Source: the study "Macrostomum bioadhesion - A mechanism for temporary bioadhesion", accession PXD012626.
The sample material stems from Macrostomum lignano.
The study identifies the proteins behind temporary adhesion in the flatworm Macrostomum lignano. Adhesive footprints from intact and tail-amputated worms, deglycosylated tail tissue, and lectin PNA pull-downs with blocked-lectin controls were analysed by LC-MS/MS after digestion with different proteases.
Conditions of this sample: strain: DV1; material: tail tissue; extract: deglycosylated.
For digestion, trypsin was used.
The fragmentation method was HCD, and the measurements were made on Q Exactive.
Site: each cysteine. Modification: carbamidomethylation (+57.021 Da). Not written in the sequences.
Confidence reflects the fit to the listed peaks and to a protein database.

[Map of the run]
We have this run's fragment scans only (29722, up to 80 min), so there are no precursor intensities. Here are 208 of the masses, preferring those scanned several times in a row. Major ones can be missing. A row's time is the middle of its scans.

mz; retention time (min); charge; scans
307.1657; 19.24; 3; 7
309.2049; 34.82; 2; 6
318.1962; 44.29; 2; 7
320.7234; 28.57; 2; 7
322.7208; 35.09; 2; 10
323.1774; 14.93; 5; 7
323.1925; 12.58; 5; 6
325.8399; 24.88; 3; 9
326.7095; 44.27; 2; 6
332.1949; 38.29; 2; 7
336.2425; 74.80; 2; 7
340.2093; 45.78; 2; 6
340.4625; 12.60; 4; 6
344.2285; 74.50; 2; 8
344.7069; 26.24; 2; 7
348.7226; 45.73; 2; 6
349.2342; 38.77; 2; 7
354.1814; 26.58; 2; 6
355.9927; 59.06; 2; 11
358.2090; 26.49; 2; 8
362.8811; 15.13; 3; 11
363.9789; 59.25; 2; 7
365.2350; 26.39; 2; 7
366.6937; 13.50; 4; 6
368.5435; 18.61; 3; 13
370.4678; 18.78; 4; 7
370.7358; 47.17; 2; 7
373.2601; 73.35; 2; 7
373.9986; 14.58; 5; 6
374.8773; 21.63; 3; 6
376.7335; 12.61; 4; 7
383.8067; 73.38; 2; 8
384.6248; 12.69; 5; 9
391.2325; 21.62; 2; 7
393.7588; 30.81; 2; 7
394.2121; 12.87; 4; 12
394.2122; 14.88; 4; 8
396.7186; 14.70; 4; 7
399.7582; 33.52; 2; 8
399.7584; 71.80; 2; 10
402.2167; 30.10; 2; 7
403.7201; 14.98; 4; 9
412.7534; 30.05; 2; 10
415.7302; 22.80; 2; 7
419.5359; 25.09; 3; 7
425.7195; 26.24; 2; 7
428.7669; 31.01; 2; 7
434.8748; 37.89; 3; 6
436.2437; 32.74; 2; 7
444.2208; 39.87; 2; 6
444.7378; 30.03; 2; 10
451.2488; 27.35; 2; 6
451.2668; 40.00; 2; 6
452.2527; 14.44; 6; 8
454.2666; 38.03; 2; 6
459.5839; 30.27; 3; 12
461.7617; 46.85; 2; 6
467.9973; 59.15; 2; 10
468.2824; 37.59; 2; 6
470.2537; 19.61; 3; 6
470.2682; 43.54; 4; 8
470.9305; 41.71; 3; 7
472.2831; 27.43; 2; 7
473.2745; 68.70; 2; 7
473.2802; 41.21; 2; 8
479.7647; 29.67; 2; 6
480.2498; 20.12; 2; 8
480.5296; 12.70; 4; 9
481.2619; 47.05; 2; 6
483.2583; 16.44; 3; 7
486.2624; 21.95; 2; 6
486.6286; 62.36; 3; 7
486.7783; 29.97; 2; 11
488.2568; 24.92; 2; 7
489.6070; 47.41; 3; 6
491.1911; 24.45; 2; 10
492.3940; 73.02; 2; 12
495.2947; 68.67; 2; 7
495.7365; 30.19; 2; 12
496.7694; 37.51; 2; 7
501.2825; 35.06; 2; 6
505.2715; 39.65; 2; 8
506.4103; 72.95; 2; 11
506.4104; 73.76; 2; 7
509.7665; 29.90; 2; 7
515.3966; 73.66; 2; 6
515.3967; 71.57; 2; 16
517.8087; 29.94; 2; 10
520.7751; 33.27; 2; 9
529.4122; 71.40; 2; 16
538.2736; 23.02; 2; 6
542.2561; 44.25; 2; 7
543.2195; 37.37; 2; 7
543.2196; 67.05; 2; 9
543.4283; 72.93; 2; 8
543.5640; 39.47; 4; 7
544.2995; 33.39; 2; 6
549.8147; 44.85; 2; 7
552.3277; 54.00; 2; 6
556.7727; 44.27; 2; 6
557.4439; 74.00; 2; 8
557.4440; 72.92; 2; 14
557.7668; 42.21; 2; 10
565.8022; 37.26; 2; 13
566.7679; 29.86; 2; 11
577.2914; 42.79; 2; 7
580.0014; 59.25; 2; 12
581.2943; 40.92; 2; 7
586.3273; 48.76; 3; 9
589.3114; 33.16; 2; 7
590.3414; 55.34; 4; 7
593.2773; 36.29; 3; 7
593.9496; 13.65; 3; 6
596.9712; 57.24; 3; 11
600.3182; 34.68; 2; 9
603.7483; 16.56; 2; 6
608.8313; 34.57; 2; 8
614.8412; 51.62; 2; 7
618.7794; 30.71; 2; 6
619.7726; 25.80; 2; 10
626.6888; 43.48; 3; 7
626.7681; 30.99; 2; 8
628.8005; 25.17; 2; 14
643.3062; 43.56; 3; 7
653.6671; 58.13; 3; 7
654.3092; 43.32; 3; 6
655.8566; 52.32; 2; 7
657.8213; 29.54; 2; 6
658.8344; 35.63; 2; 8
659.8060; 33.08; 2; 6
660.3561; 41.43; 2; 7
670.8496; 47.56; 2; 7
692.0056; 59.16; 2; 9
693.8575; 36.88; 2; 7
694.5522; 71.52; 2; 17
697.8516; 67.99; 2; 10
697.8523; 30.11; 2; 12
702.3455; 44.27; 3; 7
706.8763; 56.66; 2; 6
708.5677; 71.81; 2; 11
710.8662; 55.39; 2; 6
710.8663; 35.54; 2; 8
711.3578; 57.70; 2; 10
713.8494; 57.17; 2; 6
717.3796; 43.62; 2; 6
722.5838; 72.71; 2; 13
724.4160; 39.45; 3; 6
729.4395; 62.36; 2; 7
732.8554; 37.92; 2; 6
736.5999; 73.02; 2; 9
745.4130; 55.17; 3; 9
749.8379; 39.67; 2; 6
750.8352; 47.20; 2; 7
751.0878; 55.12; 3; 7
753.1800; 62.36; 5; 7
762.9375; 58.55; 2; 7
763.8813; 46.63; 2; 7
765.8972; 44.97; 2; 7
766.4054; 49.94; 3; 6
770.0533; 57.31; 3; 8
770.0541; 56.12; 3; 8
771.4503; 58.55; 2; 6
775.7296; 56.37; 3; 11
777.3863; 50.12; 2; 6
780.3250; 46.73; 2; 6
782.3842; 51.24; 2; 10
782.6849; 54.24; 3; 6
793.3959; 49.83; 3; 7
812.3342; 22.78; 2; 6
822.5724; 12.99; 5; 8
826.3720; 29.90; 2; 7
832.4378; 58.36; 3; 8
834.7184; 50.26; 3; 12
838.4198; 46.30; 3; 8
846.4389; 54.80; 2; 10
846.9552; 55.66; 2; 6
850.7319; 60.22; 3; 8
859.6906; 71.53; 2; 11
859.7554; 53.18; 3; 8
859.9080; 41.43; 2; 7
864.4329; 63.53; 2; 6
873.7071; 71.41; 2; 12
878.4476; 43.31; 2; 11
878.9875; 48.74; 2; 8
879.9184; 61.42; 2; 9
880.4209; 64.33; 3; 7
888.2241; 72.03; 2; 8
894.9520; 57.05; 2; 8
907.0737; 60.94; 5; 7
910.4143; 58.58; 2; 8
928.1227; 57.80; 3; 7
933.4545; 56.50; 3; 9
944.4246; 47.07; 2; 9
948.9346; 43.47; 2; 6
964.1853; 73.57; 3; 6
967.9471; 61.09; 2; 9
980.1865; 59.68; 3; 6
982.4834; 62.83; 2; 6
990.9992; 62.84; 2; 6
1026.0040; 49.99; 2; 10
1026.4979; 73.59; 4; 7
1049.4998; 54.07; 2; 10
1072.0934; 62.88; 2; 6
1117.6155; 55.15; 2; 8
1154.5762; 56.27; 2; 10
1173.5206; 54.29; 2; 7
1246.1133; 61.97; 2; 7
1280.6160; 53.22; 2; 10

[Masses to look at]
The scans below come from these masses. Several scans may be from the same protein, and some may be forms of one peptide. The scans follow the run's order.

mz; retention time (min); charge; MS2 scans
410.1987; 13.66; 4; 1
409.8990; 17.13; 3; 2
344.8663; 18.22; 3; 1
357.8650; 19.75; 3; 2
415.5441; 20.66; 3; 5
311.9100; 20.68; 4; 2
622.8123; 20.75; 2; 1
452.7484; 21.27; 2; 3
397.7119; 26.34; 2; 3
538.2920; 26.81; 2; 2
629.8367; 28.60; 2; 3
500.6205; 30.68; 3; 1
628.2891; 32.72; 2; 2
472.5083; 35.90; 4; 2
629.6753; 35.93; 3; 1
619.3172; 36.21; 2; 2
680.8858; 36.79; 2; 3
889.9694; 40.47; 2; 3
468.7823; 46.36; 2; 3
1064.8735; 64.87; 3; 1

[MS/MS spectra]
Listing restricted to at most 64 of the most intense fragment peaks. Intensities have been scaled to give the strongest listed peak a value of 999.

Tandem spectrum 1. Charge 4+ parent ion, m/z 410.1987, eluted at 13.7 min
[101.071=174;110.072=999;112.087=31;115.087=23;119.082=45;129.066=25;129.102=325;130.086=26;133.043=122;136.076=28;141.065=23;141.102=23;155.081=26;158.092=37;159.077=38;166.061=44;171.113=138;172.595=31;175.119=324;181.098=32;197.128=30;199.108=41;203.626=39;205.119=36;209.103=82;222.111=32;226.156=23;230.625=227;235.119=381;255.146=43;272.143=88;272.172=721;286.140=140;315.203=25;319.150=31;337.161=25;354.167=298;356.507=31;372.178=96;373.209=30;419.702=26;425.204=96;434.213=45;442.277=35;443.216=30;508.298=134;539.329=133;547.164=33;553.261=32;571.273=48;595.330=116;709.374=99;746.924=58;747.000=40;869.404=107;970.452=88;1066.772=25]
Fragment annotation: 175.119 -> y1, 272.172 -> y2, 205.119 -> y3^2+, 508.298 -> y4, 595.330 -> y5, 709.374 -> y6, 869.404 -> y7, 970.452 -> y8, 356.507 -> y9^3+, 235.119 -> b2, 372.178 -> b3, 443.216 -> b4, 222.111 -> b4^2+, 571.273 -> b5, 286.140 -> b5^2+, 158.092 -> y1-NH3, 255.146 -> y2-NH3, 354.167 -> b3-H2O, 425.204 -> b4-H2O, 553.261 -> b5-H2O, 171.113 -> internal-PT-CO, 181.098 -> internal-PT-H2O, 199.108 -> internal-PT, 209.103 -> internal-HA, 337.161 -> internal-HAQ, 434.213 -> internal-PHAQ, 101.071 -> immonium Q, 110.072 -> immonium H, 112.087 -> immonium R-NH3, 133.043 -> immonium C(cam)
Possible sequences:
1. HPHAQPTCNSVHPR (very high, 99%)
Protein: LTD domain-containing protein (BOX15_Mlig027493g1, A0A267GCF0)

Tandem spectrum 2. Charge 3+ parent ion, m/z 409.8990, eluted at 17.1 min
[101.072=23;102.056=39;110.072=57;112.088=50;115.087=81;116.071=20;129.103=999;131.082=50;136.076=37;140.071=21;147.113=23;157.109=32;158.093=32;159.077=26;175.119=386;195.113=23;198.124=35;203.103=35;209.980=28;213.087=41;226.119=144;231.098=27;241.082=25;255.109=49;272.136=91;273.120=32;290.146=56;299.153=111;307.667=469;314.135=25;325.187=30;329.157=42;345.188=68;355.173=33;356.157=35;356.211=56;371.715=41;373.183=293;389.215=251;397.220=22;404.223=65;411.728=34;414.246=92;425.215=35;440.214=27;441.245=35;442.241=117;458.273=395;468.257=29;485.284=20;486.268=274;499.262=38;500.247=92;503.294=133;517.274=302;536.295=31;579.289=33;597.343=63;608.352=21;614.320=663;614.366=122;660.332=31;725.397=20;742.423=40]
Fragment annotation: 175.119 -> y1, 290.146 -> y2, 389.215 -> y3, 195.113 -> y3^2+, 517.274 -> y4, 307.667 -> y5^2+, 742.423 -> y6, 371.715 -> y6^2+, 536.295 -> y9^2+, 272.136 -> b2, 373.183 -> b3, 486.268 -> b4, 614.366 -> b5, 356.211 -> b6^2+, 157.109 -> y1-H2O, 158.093 -> y1-NH3, 273.120 -> y2-NH3, 499.262 -> y4-H2O, 500.247 -> y4-NH3, 299.153 -> y5-NH3^2+, 725.397 -> y6-NH3, 255.109 -> b2-NH3, 355.173 -> b3-H2O, 356.157 -> b3-NH3, 468.257 -> b4-H2O, 411.728 -> b7-NH3^2+, 345.188 -> a3, 458.273 -> a4, 404.223 -> prec-NH3^3+, 198.124 -> internal-PQ-CO, 226.119 -> internal-PQ, 325.187 -> internal-PQV, 440.214 -> internal-PQVD, 101.072 -> immonium Q, 112.088 -> immonium R-NH3
Possible sequences:
1. RDTIKPQVDR (very high, 99%)
Protein: Adenosylhomocysteinase (BOX15_Mlig007282g1, A0A267DL78)

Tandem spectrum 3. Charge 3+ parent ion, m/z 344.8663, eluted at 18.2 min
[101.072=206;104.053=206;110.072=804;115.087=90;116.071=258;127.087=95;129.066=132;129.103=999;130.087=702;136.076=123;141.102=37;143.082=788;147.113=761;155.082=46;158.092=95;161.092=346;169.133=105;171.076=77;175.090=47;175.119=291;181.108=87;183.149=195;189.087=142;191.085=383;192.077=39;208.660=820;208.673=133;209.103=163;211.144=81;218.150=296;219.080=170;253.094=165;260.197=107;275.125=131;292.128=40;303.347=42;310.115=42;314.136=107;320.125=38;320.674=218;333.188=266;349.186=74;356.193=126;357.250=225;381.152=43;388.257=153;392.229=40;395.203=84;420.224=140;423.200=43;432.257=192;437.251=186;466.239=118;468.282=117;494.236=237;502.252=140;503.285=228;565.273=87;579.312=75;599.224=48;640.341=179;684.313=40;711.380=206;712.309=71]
Fragment annotation: 147.113 -> y1, 260.197 -> y2, 357.250 -> y3, 349.186 -> b3, 420.224 -> b4, 129.103 -> y1-H2O, 130.087 -> y1-NH3, 468.282 -> y4-NH3, 392.229 -> a4, 101.072 -> immonium Q, 136.076 -> immonium Y
Possible sequences:
1. KYGAQQPLK (high, 85%)
Protein: Adenosylhomocysteinase (BOX15_Mlig007282g1, A0A267DL78)
Further peaks fit a co-eluting peptide: TSMAHDGLAK/3 at m/z 344.17, with 189.087 -> b2, 218.150 -> y2, 320.125 -> b3, 388.257 -> y4, 503.285 -> y5, 640.341 -> y6, 711.380 -> y7

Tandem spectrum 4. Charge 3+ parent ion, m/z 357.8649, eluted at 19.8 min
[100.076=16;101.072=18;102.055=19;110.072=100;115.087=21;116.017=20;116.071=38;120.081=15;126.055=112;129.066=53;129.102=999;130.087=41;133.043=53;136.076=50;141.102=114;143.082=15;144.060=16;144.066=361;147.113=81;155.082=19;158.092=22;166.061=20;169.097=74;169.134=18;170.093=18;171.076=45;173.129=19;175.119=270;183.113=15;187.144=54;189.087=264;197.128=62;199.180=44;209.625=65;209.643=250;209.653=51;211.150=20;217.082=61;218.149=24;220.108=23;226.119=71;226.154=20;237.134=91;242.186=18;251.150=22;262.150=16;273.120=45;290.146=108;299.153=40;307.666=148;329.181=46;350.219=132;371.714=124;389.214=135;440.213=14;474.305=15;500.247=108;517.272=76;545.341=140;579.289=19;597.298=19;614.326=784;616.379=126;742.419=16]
Compared with scan 2, this peptide measures about 156.10 Da lighter. Shared peaks include scan 2's y1, y2, y3, y4, y5^2+, y6 and y6^2+. Shifted by that mass: scan 2's b3 to 217.082 (b2 here).
Fragment annotation: 175.119 -> y1, 290.146 -> y2, 389.214 -> y3, 517.272 -> y4, 614.326 -> y5, 307.666 -> y5^2+, 742.419 -> y6, 371.714 -> y6^2+, 217.082 -> b2, 158.092 -> y1-NH3, 273.120 -> y2-NH3, 500.247 -> y4-NH3, 597.298 -> y5-NH3, 299.153 -> y5-NH3^2+, 189.087 -> a2, 440.213 -> internal-PQVD, 101.072 -> immonium Q
Possible sequences:
1. DTIKPQVDR (very high, 99%)
Protein: Adenosylhomocysteinase (BOX15_Mlig007282g1, A0A267DL78)

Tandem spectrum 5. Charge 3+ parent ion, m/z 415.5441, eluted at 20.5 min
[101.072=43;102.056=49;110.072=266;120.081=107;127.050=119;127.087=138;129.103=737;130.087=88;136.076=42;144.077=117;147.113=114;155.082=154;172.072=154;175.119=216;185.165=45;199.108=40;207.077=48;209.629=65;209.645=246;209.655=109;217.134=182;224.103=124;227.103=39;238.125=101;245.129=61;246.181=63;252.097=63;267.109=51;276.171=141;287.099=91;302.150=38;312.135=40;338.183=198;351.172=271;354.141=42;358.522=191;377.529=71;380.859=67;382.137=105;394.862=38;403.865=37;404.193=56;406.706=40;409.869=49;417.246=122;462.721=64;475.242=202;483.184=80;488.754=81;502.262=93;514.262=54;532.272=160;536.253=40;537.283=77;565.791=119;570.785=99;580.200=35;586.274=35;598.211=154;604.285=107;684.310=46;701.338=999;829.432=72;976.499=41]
Fragment annotation: 175.119 -> y1, 338.183 -> y2, 475.242 -> y3, 238.125 -> y3^2+, 604.285 -> y4, 701.338 -> y5, 351.172 -> y5^2+, 829.432 -> y6, 976.499 -> y7, 488.754 -> y7^2+, 537.283 -> y8^2+, 358.522 -> y8^3+, 565.791 -> y9^2+, 377.529 -> y9^3+, 172.072 -> b2, 586.274 -> y4-H2O, 684.310 -> y5-NH3, 406.706 -> y6-NH3^2+, 252.097 -> b3-NH3, 144.077 -> a2, 409.869 -> prec-NH3^3+, 127.087 -> internal-GP-CO, 155.082 -> internal-GP, 199.108 -> internal-PE-CO, 217.134 -> internal-PF-CO, 227.103 -> internal-PE, 245.129 -> internal-PF, 267.109 -> internal-EH, 276.171 -> internal-FK, 302.150 -> internal-GPF, 102.056 -> immonium E, 110.072 -> immonium H, 120.081 -> immonium F, 136.076 -> immonium Y
Possible sequences:
1. NGPFKPEHYR (very high, 99%)
Protein: Adenosylhomocysteinase (BOX15_Mlig007282g1, A0A267DL78)

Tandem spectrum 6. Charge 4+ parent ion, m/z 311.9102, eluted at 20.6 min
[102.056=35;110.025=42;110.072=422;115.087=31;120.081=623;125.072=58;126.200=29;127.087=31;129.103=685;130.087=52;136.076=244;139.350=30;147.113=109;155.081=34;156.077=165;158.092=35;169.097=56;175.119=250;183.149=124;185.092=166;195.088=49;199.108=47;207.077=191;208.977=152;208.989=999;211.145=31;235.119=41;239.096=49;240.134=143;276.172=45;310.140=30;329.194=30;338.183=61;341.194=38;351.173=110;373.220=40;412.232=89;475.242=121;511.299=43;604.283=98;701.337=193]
Same neutral mass as scan 5, at another charge and at about the same time. Recurring here: scan 5's y1, y2, y3, y4, y5 and y5^2+.
Fragment annotation: 175.119 -> y1, 338.183 -> y2, 475.242 -> y3, 604.283 -> y4, 701.337 -> y5, 351.173 -> y5^2+, 158.092 -> y1-NH3, 102.056 -> immonium E, 110.072 -> immonium H, 120.081 -> immonium F, 136.076 -> immonium Y
Possible sequences:
1. NGPFKPEHYR (very high, 99%)
Protein: Adenosylhomocysteinase (BOX15_Mlig007282g1, A0A267DL78)

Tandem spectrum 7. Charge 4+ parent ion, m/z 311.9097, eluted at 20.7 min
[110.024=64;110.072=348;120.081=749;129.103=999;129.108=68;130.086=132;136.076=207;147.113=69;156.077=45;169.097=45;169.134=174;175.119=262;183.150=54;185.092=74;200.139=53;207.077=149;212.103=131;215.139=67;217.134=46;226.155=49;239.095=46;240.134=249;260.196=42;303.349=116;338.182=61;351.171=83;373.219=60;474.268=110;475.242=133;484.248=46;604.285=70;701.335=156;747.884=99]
The same neutral mass as scan 5, at another charge and at about the same time. The peaks in common include scan 5's y1, y2, y3, y4, y5 and y5^2+.
Fragment annotation: 175.119 -> y1, 338.182 -> y2, 475.242 -> y3, 604.285 -> y4, 701.335 -> y5, 351.171 -> y5^2+, 226.155 -> internal-KP, 110.072 -> immonium H, 120.081 -> immonium F, 136.076 -> immonium Y
Possible sequences:
1. NGPFKPEHYR (very high, 99%)
Protein: Adenosylhomocysteinase (BOX15_Mlig007282g1, A0A267DL78)

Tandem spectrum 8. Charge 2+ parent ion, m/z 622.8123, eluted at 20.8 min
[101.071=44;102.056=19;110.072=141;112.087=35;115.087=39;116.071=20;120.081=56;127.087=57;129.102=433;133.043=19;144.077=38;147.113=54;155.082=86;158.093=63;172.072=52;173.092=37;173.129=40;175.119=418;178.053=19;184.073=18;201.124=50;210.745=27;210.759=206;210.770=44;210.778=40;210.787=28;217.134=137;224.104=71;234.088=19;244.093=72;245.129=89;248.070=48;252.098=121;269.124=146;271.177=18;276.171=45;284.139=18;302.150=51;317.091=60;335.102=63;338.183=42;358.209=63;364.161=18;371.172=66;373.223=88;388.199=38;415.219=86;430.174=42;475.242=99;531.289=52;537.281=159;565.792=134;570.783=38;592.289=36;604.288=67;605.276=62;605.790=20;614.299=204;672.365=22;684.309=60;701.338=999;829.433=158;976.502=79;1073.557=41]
Same neutral mass as scan 7, at another charge and at about the same time. Shared peaks include scan 7's y1, y2, y3, y4 and y5.
Fragment annotation: 175.119 -> y1, 338.183 -> y2, 475.242 -> y3, 604.288 -> y4, 701.338 -> y5, 829.433 -> y6, 415.219 -> y6^2+, 976.502 -> y7, 1073.557 -> y8, 537.281 -> y8^2+, 565.792 -> y9^2+, 172.072 -> b2, 269.124 -> b3, 158.093 -> y1-NH3, 684.309 -> y5-NH3, 252.098 -> b3-NH3, 144.077 -> a2, 614.299 -> prec-NH3^2+, 127.087 -> internal-GP-CO, 155.082 -> internal-GP, 217.134 -> internal-PF-CO, 245.129 -> internal-PF, 276.171 -> internal-FK, 302.150 -> internal-GPF, 364.161 -> internal-PEH, 373.223 -> internal-PFK, 430.174 -> internal-EHY, 102.056 -> immonium E, 110.072 -> immonium H, 112.087 -> immonium R-NH3, 120.081 -> immonium F
Possible sequences:
1. NGPFKPEHYR (very high, 99%)
Protein: Adenosylhomocysteinase (BOX15_Mlig007282g1, A0A267DL78)

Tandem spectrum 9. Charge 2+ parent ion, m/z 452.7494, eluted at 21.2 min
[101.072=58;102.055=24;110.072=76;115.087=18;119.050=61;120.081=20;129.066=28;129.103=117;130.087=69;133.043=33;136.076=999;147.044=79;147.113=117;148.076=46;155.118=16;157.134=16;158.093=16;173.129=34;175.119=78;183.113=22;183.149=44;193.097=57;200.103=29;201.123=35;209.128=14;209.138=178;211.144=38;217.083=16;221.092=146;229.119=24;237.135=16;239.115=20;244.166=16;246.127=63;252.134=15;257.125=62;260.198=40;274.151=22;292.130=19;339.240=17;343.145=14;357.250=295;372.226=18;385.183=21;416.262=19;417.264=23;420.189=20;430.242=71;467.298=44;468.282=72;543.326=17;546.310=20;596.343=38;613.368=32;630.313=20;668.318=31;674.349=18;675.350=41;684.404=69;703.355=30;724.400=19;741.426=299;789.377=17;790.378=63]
Compared with scan 3, the neutral mass is about 128.09 Da lighter. The peaks in common include scan 3's y1, y2 and y3. Moved by the same mass: scan 3's b3 to 221.092 (b2 here), b4 to 292.130 (b3 here).
Fragment annotation: 147.113 -> y1, 260.198 -> y2, 357.250 -> y3, 613.368 -> y5, 684.404 -> y6, 741.426 -> y7, 221.092 -> b2, 292.130 -> b3, 420.189 -> b4, 129.103 -> y1-H2O, 130.087 -> y1-NH3, 339.240 -> y3-H2O, 467.298 -> y4-H2O, 468.282 -> y4-NH3, 596.343 -> y5-NH3, 724.400 -> y7-NH3, 193.097 -> a2, 129.066 -> internal-GA, 183.149 -> internal-PL-CO, 200.103 -> internal-AQ, 211.144 -> internal-PL, 257.125 -> internal-QQ, 385.183 -> internal-GAQQ, 101.072 -> immonium Q, 136.076 -> immonium Y
Possible sequences:
1. YGAQQPLK (very high, 99%)
Protein: Adenosylhomocysteinase (BOX15_Mlig007282g1, A0A267DL78)

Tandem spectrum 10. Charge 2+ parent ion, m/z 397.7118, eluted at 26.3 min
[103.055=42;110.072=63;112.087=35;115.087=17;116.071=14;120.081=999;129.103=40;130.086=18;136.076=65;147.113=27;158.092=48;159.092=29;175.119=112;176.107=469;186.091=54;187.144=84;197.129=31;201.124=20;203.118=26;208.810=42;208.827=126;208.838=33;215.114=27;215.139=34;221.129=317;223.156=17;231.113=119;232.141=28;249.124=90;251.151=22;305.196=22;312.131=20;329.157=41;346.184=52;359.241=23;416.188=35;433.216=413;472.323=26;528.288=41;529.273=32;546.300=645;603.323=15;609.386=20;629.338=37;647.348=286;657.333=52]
Fragment annotation: 175.119 -> y1, 232.141 -> y2, 346.184 -> y3, 433.216 -> y4, 546.300 -> y5, 647.348 -> y6, 249.124 -> b2, 158.092 -> y1-NH3, 215.114 -> y2-NH3, 329.157 -> y3-NH3, 416.188 -> y4-NH3, 528.288 -> y5-H2O, 529.273 -> y5-NH3, 629.338 -> y6-H2O, 231.113 -> b2-H2O, 221.129 -> a2, 187.144 -> internal-TL-CO, 197.129 -> internal-TL-H2O, 201.124 -> internal-LS, 215.139 -> internal-TL, 112.087 -> immonium R-NH3, 120.081 -> immonium F
Possible sequences:
1. FTLSNGR (very high, 99%)
Protein: Adenosylhomocysteinase (BOX15_Mlig007282g1, A0A267DL78)

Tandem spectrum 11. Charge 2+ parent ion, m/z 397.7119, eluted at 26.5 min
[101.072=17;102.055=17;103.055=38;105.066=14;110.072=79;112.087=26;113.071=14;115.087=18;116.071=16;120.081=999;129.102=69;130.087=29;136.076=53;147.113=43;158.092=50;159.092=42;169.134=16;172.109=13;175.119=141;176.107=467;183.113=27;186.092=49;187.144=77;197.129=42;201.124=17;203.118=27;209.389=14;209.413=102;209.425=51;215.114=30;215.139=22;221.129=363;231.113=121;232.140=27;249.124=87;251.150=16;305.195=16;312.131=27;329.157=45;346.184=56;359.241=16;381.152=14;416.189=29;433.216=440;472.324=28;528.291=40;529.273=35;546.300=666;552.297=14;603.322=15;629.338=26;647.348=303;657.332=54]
Same precursor as scan 10 and at about the same time. Recurring here: that scan's b2, y1, y2, y3, y4, y5 and y6.
Fragment annotation: 175.119 -> y1, 232.140 -> y2, 346.184 -> y3, 433.216 -> y4, 546.300 -> y5, 647.348 -> y6, 249.124 -> b2, 158.092 -> y1-NH3, 215.114 -> y2-NH3, 329.157 -> y3-NH3, 416.189 -> y4-NH3, 528.291 -> y5-H2O, 529.273 -> y5-NH3, 629.338 -> y6-H2O, 231.113 -> b2-H2O, 221.129 -> a2, 183.113 -> internal-LS-H2O, 187.144 -> internal-TL-CO, 197.129 -> internal-TL-H2O, 201.124 -> internal-LS, 215.139 -> internal-TL, 112.087 -> immonium R-NH3, 120.081 -> immonium F
Possible sequences:
1. FTLSNGR (very high, 99%)
Protein: Adenosylhomocysteinase (BOX15_Mlig007282g1, A0A267DL78)

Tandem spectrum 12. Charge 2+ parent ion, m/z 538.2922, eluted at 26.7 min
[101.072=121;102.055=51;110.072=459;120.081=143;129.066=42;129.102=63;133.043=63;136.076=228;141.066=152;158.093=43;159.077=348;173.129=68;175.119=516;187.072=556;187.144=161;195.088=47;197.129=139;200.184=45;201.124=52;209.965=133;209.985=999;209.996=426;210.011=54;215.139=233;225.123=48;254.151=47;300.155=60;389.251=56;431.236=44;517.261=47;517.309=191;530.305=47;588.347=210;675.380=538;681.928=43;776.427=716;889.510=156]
Fragment annotation: 175.119 -> y1, 389.251 -> y3, 517.309 -> y4, 588.347 -> y5, 675.380 -> y6, 776.427 -> y7, 889.510 -> y8, 187.072 -> b2, 300.155 -> b3, 158.093 -> y1-NH3, 159.077 -> a2, 187.144 -> internal-IT-CO, 197.129 -> internal-IT-H2O, 215.139 -> internal-IT, 101.072 -> immonium Q, 102.055 -> immonium E
Possible sequences:
1. GEITSAQLTR (very high, 99%)
Protein: EF-hand domain-containing protein (BOX15_Mlig034129g2, A0A267F2V4)

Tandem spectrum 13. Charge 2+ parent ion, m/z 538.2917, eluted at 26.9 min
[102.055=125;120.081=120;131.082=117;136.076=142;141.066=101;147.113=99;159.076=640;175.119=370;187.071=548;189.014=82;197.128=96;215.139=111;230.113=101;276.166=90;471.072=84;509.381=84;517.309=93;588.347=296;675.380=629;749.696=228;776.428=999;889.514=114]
The same precursor as scan 12 and at about the same time. The peaks in common include scan 12's b2, y1, y4, y5, y6, y7 and y8.
Fragment annotation: 175.119 -> y1, 276.166 -> y2, 517.309 -> y4, 588.347 -> y5, 675.380 -> y6, 776.428 -> y7, 889.514 -> y8, 187.071 -> b2, 159.076 -> a2, 197.128 -> internal-IT-H2O, 215.139 -> internal-IT, 102.055 -> immonium E
Possible sequences:
1. GEITSAQLTR (very high, 99%)
Protein: EF-hand domain-containing protein (BOX15_Mlig034129g2, A0A267F2V4)

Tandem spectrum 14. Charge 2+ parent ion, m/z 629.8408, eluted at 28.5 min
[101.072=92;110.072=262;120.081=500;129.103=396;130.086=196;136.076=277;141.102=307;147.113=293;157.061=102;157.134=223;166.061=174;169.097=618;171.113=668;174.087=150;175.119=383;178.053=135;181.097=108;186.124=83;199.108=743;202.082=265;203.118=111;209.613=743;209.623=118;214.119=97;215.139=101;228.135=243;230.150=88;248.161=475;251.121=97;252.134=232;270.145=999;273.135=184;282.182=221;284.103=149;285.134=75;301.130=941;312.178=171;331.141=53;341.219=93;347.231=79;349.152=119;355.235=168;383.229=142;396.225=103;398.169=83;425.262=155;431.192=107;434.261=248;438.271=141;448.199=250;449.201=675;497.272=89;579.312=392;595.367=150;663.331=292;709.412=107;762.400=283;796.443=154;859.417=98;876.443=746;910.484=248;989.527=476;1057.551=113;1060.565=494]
Fragment annotation: 147.113 -> y1, 248.161 -> y2, 347.231 -> y3, 434.261 -> y4, 663.331 -> y6, 762.400 -> y7, 876.443 -> y8, 989.527 -> y9, 1060.565 -> y10, 579.312 -> y11^2+, 199.108 -> b2, 270.145 -> b3, 383.229 -> b4, 497.272 -> b5, 129.103 -> y1-H2O, 130.086 -> y1-NH3, 230.150 -> y2-H2O, 859.417 -> y8-NH3, 181.097 -> b2-H2O, 252.134 -> b3-H2O, 171.113 -> a2, 355.235 -> a4, 141.102 -> internal-PA-CO, 169.097 -> internal-PA, 186.124 -> internal-NV-CO, 214.119 -> internal-NV, 228.135 -> internal-IN, 282.182 -> internal-PAI, 396.225 -> internal-PAIN
Possible sequences:
1. TPAINVNDSVTK (high, 90%)
Protein: Adenosylhomocysteinase (BOX15_Mlig007282g1, A0A267DL78)

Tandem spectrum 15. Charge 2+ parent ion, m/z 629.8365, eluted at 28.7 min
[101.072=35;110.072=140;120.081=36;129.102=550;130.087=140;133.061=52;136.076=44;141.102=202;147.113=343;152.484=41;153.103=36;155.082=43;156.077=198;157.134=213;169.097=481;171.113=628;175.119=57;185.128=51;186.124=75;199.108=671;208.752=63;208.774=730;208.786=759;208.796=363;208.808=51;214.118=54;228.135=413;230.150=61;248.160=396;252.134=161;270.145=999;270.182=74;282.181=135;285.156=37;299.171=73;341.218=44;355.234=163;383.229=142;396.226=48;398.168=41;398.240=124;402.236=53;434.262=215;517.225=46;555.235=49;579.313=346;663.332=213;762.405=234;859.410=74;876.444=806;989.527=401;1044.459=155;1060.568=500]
Same precursor as scan 14 and at about the same time. Recurring here: that scan's y2, y4, y6, y7, y8, y9, y10 and y11^2+.
Fragment annotation: 147.113 -> y1, 248.160 -> y2, 434.262 -> y4, 663.332 -> y6, 762.405 -> y7, 876.444 -> y8, 989.527 -> y9, 1060.568 -> y10, 579.313 -> y11^2+, 199.108 -> b2, 270.145 -> b3, 383.229 -> b4, 129.102 -> y1-H2O, 130.087 -> y1-NH3, 230.150 -> y2-H2O, 859.410 -> y8-NH3, 252.134 -> b3-H2O, 171.113 -> a2, 355.234 -> a4, 141.102 -> internal-PA-CO, 157.134 -> internal-AI-CO, 169.097 -> internal-PA, 185.128 -> internal-AI, 186.124 -> internal-NV-CO, 214.118 -> internal-NV, 228.135 -> internal-IN, 282.181 -> internal-PAI, 299.171 -> internal-AIN, 396.226 -> internal-PAIN, 398.240 -> internal-AINV
Possible sequences:
1. TPAINVNDSVTK (very high, 99%)
Protein: Adenosylhomocysteinase (BOX15_Mlig007282g1, A0A267DL78)

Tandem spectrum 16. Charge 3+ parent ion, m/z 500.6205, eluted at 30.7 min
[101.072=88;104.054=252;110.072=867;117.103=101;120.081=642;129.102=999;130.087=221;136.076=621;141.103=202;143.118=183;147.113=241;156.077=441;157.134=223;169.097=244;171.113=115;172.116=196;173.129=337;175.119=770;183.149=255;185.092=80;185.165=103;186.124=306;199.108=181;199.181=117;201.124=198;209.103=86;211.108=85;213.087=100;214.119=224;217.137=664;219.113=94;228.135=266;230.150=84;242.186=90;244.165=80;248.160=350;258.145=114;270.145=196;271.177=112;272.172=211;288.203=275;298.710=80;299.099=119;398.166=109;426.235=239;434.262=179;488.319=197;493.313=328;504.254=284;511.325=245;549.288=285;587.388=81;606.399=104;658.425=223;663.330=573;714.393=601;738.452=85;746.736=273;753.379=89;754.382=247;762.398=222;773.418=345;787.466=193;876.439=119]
Against scan 14, this peptide measures about 241.17 Da heavier. The peaks in common include that scan's y1, y2, y4, y6, y7 and y8. Shifted by that mass: that scan's b3 to 511.325 (b5 here), b5 to 738.452 (b7 here).
Fragment annotation: 147.113 -> y1, 248.160 -> y2, 434.262 -> y4, 549.288 -> y5, 663.330 -> y6, 762.398 -> y7, 876.439 -> y8, 242.186 -> b2, 511.325 -> b5, 738.452 -> b7, 129.102 -> y1-H2O, 130.087 -> y1-NH3, 230.150 -> y2-H2O, 493.313 -> b5-H2O, 606.399 -> b6-H2O
Possible sequences:
1. LKTPAINVNDSVTK (very high, 99%)
Protein: Adenosylhomocysteinase (BOX15_Mlig007282g1, A0A267DL78)

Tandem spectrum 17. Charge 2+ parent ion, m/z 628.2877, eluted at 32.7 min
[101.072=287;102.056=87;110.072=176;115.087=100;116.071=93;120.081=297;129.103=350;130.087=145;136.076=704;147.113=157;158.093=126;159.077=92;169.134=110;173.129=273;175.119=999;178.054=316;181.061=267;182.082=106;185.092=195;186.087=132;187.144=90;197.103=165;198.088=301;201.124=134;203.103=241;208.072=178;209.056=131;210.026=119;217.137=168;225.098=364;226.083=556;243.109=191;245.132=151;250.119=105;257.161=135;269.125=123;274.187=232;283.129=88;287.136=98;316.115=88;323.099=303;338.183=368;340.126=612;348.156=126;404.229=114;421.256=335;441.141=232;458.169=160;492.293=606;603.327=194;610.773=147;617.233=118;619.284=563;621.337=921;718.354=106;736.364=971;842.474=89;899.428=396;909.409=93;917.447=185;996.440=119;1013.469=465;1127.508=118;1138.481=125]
Fragment annotation: 175.119 -> y1, 274.187 -> y2, 421.256 -> y3, 492.293 -> y4, 621.337 -> y5, 736.364 -> y6, 899.428 -> y7, 1013.469 -> y8, 1127.508 -> y9, 243.109 -> b2, 158.093 -> y1-NH3, 257.161 -> y2-NH3, 404.229 -> y3-NH3, 603.327 -> y5-H2O, 718.354 -> y6-H2O, 996.440 -> y8-NH3, 225.098 -> b2-H2O, 226.083 -> b2-NH3, 340.126 -> b3-NH3, 617.233 -> b5-H2O, 101.072 -> a1, 619.284 -> prec-H2O^2+, 316.115 -> internal-DEA, 348.156 -> internal-EAF, 102.056 -> immonium E, 120.081 -> immonium F, 136.076 -> immonium Y
Possible sequences:
1. QNNYDEAFVR (very high, 99%)
Protein: EF-hand domain-containing protein (BOX15_Mlig034129g2, A0A267F2V4)

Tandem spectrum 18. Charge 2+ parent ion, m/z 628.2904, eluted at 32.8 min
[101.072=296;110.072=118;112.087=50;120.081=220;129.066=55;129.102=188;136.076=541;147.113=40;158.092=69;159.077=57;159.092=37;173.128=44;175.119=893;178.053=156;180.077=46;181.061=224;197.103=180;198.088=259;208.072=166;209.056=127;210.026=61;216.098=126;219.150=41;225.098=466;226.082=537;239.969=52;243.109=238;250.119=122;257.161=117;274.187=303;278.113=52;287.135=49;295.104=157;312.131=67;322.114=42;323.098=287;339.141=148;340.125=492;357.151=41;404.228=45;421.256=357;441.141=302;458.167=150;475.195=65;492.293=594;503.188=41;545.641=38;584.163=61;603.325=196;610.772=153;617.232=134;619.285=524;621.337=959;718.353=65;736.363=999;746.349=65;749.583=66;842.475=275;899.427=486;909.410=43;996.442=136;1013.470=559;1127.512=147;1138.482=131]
The same precursor as scan 17 and at about the same time. The peaks in common include scan 17's y2, y3, y4, y5, y6, y7, y8 and y9.
Fragment annotation: 175.119 -> y1, 274.187 -> y2, 421.256 -> y3, 492.293 -> y4, 621.337 -> y5, 736.363 -> y6, 899.427 -> y7, 1013.470 -> y8, 1127.512 -> y9, 243.109 -> b2, 357.151 -> b3, 158.092 -> y1-NH3, 257.161 -> y2-NH3, 404.228 -> y3-NH3, 603.325 -> y5-H2O, 718.353 -> y6-H2O, 996.442 -> y8-NH3, 225.098 -> b2-H2O, 226.082 -> b2-NH3, 339.141 -> b3-H2O, 340.125 -> b3-NH3, 503.188 -> b4-NH3, 617.232 -> b5-H2O, 101.072 -> a1, 619.285 -> prec-H2O^2+, 250.119 -> internal-NY-CO, 278.113 -> internal-NY, 112.087 -> immonium R-NH3, 120.081 -> immonium F, 136.076 -> immonium Y
Possible sequences:
1. QNNYDEAFVR (very high, 99%)
Protein: EF-hand domain-containing protein (BOX15_Mlig034129g2, A0A267F2V4)

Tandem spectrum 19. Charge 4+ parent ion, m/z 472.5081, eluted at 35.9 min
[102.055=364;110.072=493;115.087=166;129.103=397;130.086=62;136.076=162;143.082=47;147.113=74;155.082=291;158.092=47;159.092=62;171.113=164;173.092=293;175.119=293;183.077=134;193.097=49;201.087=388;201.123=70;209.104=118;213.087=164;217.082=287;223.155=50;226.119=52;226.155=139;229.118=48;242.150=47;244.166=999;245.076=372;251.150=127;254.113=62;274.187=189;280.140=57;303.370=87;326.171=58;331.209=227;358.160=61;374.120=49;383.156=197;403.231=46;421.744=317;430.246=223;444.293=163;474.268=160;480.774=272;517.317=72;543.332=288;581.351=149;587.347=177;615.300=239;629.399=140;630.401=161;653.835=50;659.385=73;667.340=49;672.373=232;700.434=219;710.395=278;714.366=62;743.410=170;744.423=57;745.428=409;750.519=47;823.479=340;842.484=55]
Fragment annotation: 175.119 -> y1, 274.187 -> y2, 331.209 -> y3, 444.293 -> y4, 581.351 -> y5, 710.395 -> y6, 823.479 -> y7, 480.774 -> y8^2+, 615.300 -> b5, 714.366 -> b6, 653.835 -> b12^2+, 158.092 -> y1-NH3, 242.150 -> internal-VAA, 280.140 -> internal-AAH, 358.160 -> internal-LDE, 374.120 -> internal-DEE, 102.055 -> immonium E, 110.072 -> immonium H
Possible sequences:
1. KLDEEVAAAHLEHLGVR (very high, 99%)
Protein: Adenosylhomocysteinase (BOX15_Mlig007282g1, A0A267DL78)

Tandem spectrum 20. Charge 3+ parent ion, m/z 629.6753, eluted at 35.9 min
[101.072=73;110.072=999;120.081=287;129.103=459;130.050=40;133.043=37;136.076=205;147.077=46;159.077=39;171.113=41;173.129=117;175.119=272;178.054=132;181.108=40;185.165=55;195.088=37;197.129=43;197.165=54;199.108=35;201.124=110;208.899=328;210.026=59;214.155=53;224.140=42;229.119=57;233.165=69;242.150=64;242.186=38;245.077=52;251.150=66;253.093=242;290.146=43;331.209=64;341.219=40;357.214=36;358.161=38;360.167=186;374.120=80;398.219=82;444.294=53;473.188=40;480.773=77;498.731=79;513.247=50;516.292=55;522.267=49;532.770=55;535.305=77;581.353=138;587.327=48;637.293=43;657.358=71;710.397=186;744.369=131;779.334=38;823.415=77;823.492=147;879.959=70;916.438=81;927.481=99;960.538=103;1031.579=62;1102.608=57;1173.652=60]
The same neutral mass as scan 19, in a different charge state and at about the same time. Recurring here: scan 19's y1, y3, y4, y5, y6 and y8^2+.
Fragment annotation: 175.119 -> y1, 331.209 -> y3, 444.294 -> y4, 581.353 -> y5, 710.397 -> y6, 960.538 -> y8, 480.773 -> y8^2+, 1031.579 -> y9, 516.292 -> y9^2+, 1102.608 -> y10, 1173.652 -> y11, 587.327 -> y11^2+, 823.415 -> y15^2+, 879.959 -> y16^2+, 242.186 -> b2, 357.214 -> b3, 927.481 -> b9, 532.770 -> b10^2+, 171.113 -> internal-VA, 201.124 -> internal-LD-CO, 229.119 -> internal-LD, 242.150 -> internal-VAA, 245.077 -> internal-DE, 251.150 -> internal-HL, 358.161 -> internal-LDE, 374.120 -> internal-DEE, 473.188 -> internal-DEEV, 110.072 -> immonium H
Possible sequences:
1. KLDEEVAAAHLEHLGVR (very high, 99%)
Protein: Adenosylhomocysteinase (BOX15_Mlig007282g1, A0A267DL78)

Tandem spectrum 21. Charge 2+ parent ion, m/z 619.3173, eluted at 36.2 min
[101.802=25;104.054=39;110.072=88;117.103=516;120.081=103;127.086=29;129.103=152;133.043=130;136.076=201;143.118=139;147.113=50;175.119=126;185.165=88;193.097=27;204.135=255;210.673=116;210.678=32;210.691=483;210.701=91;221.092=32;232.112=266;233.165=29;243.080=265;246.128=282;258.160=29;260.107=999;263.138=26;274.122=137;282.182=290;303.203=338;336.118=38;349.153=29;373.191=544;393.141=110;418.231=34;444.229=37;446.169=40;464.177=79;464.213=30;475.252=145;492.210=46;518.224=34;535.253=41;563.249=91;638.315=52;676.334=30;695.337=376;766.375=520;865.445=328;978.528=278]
Fragment annotation: 147.113 -> y1, 204.135 -> y2, 303.203 -> y3, 418.231 -> y4, 475.252 -> y5, 638.315 -> y6, 695.337 -> y7, 766.375 -> y8, 865.445 -> y9, 978.528 -> y10, 260.107 -> b2, 373.191 -> b3, 129.103 -> y1-H2O, 232.112 -> a2, 193.097 -> internal-GY-CO, 221.092 -> internal-GY, 246.128 -> internal-CL-CO, 274.122 -> internal-CL, 336.118 -> internal-YGD, 349.153 -> internal-AGYG, 393.141 -> internal-GYGD, 444.229 -> internal-CLVA, 133.043 -> immonium C(cam), 136.076 -> immonium Y
Possible sequences:
1. VCLVAGYGDVGK (very high, 99%)
Protein: Adenosylhomocysteinase (BOX15_Mlig007282g1, A0A267DL78)

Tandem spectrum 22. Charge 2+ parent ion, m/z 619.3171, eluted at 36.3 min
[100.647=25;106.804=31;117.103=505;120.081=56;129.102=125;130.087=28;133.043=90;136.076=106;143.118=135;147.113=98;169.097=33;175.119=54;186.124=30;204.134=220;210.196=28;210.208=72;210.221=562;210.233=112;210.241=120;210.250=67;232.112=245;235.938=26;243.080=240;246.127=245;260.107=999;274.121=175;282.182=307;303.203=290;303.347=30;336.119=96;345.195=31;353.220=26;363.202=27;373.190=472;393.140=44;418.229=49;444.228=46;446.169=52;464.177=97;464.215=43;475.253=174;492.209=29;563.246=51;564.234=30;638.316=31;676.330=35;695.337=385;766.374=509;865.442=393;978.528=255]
The same precursor as scan 21 and at about the same time. Recurring here: scan 21's y3, y4, y5, y6, y7, y8, y9 and y10.
Fragment annotation: 147.113 -> y1, 204.134 -> y2, 303.203 -> y3, 418.229 -> y4, 475.253 -> y5, 638.316 -> y6, 695.337 -> y7, 766.374 -> y8, 865.442 -> y9, 978.528 -> y10, 260.107 -> b2, 373.190 -> b3, 129.102 -> y1-H2O, 130.087 -> y1-NH3, 186.124 -> y2-H2O, 232.112 -> a2, 345.195 -> a3, 246.127 -> internal-CL-CO, 274.121 -> internal-CL, 336.119 -> internal-YGD, 393.140 -> internal-GYGD, 444.228 -> internal-CLVA, 133.043 -> immonium C(cam), 136.076 -> immonium Y
Possible sequences:
1. VCLVAGYGDVGK (very high, 99%)
Protein: Adenosylhomocysteinase (BOX15_Mlig007282g1, A0A267DL78)

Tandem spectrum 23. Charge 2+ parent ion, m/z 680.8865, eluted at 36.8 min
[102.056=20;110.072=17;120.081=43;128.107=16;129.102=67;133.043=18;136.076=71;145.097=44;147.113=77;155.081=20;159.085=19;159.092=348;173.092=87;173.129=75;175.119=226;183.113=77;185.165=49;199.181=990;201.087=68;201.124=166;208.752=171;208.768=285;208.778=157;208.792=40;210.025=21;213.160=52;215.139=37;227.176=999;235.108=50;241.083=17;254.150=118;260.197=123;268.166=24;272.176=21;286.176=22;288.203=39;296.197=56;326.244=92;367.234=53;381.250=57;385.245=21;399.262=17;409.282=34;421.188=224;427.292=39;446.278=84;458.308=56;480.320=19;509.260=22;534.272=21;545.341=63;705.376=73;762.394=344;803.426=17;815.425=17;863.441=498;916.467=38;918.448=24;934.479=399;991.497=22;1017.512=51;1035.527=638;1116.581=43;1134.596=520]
Fragment annotation: 175.119 -> y1, 288.203 -> y2, 458.308 -> y4, 545.341 -> y5, 705.376 -> y6, 762.394 -> y7, 863.441 -> y8, 934.479 -> y9, 1035.527 -> y10, 1134.596 -> y11, 227.176 -> b2, 326.244 -> b3, 427.292 -> b4, 916.467 -> y9-H2O, 1017.512 -> y10-H2O, 509.260 -> y10-H2O^2+, 1116.581 -> y11-H2O, 409.282 -> b4-H2O, 480.320 -> b5-H2O, 199.181 -> a2, 145.097 -> internal-TA-CO, 155.081 -> internal-TA-H2O, 173.092 -> internal-TA, 173.129 -> internal-VT-CO, 183.113 -> internal-VT-H2O, 185.165 -> internal-IV-CO, 201.124 -> internal-VT, 213.160 -> internal-IV, 385.245 -> internal-IVTA, 133.043 -> immonium C(cam)
Possible sequences:
1. IIVTATGCSGIIR (very high, 99%)
Protein: Adenosylhomocysteinase (BOX15_Mlig007282g1, A0A267DL78)

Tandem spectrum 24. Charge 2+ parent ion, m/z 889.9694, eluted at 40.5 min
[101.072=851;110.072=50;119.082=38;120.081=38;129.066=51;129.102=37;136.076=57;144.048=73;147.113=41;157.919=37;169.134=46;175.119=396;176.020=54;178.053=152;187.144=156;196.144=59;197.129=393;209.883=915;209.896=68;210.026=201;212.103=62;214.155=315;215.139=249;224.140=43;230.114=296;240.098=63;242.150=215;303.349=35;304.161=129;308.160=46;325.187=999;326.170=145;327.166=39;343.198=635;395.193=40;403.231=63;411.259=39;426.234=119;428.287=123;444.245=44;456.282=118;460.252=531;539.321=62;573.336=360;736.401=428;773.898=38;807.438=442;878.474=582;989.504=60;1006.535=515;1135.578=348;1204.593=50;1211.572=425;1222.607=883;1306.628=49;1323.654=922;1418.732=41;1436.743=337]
Fragment annotation: 175.119 -> y1, 304.161 -> y2, 403.231 -> y3, 460.252 -> y4, 573.336 -> y5, 736.401 -> y6, 807.438 -> y7, 878.474 -> y8, 1006.535 -> y9, 1135.578 -> y10, 1222.607 -> y11, 1323.654 -> y12, 1436.743 -> y13, 215.139 -> b2, 343.198 -> b3, 456.282 -> b4, 989.504 -> y9-NH3, 1204.593 -> y11-H2O, 1306.628 -> y12-NH3, 1418.732 -> y13-H2O, 773.898 -> y14-H2O^2+, 197.129 -> b2-H2O, 325.187 -> b3-H2O, 326.170 -> b3-NH3, 539.321 -> b5-H2O, 187.144 -> a2, 428.287 -> a4, 212.103 -> internal-TQ-H2O, 214.155 -> internal-QL-CO, 230.114 -> internal-TQ, 242.150 -> internal-QL, 444.245 -> internal-TQLT, 101.072 -> immonium Q, 136.076 -> immonium Y
Possible sequences:
1. LTQLTSEQAAYLGVER (very high, 99%)
Protein: Adenosylhomocysteinase (BOX15_Mlig007282g1, A0A267DL78)

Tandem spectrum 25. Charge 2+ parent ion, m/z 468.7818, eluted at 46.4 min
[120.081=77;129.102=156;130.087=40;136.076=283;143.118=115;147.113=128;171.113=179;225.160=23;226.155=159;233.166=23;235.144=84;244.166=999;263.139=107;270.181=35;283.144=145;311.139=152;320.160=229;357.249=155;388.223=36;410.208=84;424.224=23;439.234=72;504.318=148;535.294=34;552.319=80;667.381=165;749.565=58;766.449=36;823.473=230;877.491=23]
Fragment annotation: 147.113 -> y1, 244.166 -> y2, 357.249 -> y3, 504.318 -> y4, 667.381 -> y5, 766.449 -> y6, 823.473 -> y7, 171.113 -> b2, 270.181 -> b3, 129.102 -> y1-H2O, 130.087 -> y1-NH3, 226.155 -> y2-H2O, 143.118 -> a2, 235.144 -> internal-VY-CO, 263.139 -> internal-VY, 283.144 -> internal-YF-CO, 311.139 -> internal-YF, 320.160 -> internal-GVY, 410.208 -> internal-VYF, 424.224 -> internal-YFL, 120.081 -> immonium F, 136.076 -> immonium Y
Possible sequences:
1. LGVYFLPK (very high, 99%)
Protein: Adenosylhomocysteinase (BOX15_Mlig007282g1, A0A267DL78)

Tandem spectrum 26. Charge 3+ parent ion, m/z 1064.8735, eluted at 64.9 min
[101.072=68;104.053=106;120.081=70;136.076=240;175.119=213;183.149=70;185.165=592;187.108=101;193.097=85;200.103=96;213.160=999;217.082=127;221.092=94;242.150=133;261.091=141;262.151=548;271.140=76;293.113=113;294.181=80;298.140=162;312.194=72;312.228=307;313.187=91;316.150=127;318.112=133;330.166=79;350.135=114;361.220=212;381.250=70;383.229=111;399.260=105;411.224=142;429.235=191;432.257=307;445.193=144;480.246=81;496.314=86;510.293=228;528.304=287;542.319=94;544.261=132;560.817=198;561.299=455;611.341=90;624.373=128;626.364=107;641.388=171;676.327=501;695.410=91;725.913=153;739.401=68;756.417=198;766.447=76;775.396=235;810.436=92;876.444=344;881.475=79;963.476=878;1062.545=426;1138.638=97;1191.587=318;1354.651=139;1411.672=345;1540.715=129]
Fragment annotation: 175.119 -> y1, 262.151 -> y2, 361.220 -> y3, 432.257 -> y4, 561.299 -> y5, 676.327 -> y6, 775.396 -> y7, 876.444 -> y8, 963.476 -> y9, 1062.545 -> y10, 1191.587 -> y11, 1354.651 -> y12, 1411.672 -> y13, 1540.715 -> y14, 213.160 -> b2, 312.228 -> b3, 399.260 -> b4, 528.304 -> b5, 641.388 -> b6, 756.417 -> b7, 1138.638 -> b11, 381.250 -> b4-H2O, 510.293 -> b5-H2O, 185.165 -> a2, 187.108 -> internal-VS, 193.097 -> internal-GY-CO, 200.103 -> internal-QA, 217.082 -> internal-SE, 221.092 -> internal-GY, 242.150 -> internal-LQ, 261.091 -> internal-ME, 271.140 -> internal-QAA, 293.113 -> internal-YE, 294.181 -> internal-PIT-H2O, 298.140 -> internal-VSE-H2O, 312.194 -> internal-PIT, 313.187 -> internal-ALQ, 316.150 -> internal-VSE, 318.112 -> internal-MEG, 330.166 -> internal-SEI, 350.135 -> internal-EGY, 383.229 -> internal-PITA, 429.235 -> internal-IVSE, 445.193 -> internal-SEID, 496.314 -> internal-PITAL, 624.373 -> internal-PITALQ, 101.072 -> immonium Q, 104.053 -> immonium M, 136.076 -> immonium Y
Possible sequences:
1. VIVSEIDPITALQAAMEGYEVSTVDEAVSR (very high, 99%)
Protein: Adenosylhomocysteinase (BOX15_Mlig007282g1, A0A267DL78)

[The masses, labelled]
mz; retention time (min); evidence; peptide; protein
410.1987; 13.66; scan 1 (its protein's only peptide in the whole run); HPHAQPTCNSVHPR; LTD domain-containing protein (A0A267GCF0) (rests on one peptide)
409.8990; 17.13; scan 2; RDTIKPQVDR; Adenosylhomocysteinase (A0A267DL78)
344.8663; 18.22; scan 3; KYGAQQPLK; Adenosylhomocysteinase (A0A267DL78)
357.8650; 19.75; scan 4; DTIKPQVDR; Adenosylhomocysteinase (A0A267DL78)
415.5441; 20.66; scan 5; NGPFKPEHYR; Adenosylhomocysteinase (A0A267DL78)
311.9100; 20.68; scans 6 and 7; NGPFKPEHYR; Adenosylhomocysteinase (A0A267DL78)
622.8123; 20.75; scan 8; NGPFKPEHYR; Adenosylhomocysteinase (A0A267DL78)
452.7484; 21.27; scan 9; YGAQQPLK; Adenosylhomocysteinase (A0A267DL78)
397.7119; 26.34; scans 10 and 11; FTLSNGR; Adenosylhomocysteinase (A0A267DL78)
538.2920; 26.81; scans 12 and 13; GEITSAQLTR; EF-hand domain-containing protein (A0A267F2V4)
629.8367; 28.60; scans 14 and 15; TPAINVNDSVTK; Adenosylhomocysteinase (A0A267DL78)
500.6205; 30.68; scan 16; LKTPAINVNDSVTK; Adenosylhomocysteinase (A0A267DL78)
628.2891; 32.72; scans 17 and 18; QNNYDEAFVR; EF-hand domain-containing protein (A0A267F2V4)
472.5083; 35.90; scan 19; KLDEEVAAAHLEHLGVR; Adenosylhomocysteinase (A0A267DL78)
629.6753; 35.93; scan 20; KLDEEVAAAHLEHLGVR; Adenosylhomocysteinase (A0A267DL78)
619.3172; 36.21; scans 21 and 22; VCLVAGYGDVGK; Adenosylhomocysteinase (A0A267DL78)
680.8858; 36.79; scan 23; IIVTATGCSGIIR; Adenosylhomocysteinase (A0A267DL78)
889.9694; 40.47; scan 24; LTQLTSEQAAYLGVER; Adenosylhomocysteinase (A0A267DL78)
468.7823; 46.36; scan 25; LGVYFLPK; Adenosylhomocysteinase (A0A267DL78)
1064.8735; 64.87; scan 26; VIVSEIDPITALQAAMEGYEVSTVDEAVSR; Adenosylhomocysteinase (A0A267DL78)

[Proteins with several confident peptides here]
- Scans 2, 3, 4, 5, 6, 7, 8, 9, 10, 11, 14, 15, 16, 19, 20, 21, 22, 23, 24, 25 and 26: 14 peptides of Adenosylhomocysteinase (BOX15_Mlig007282g1, A0A267DL78). These scans cover residues 37-45, 173-186, 215-226, 239-268, 271-283, 317-333 and 378-428 of its 429 residues.
- Scans 12, 13, 17 and 18: 2 peptides of EF-hand domain-containing protein (BOX15_Mlig034129g2, A0A267F2V4). These scans cover residues 22-31 and 35-44 of its 177 residues.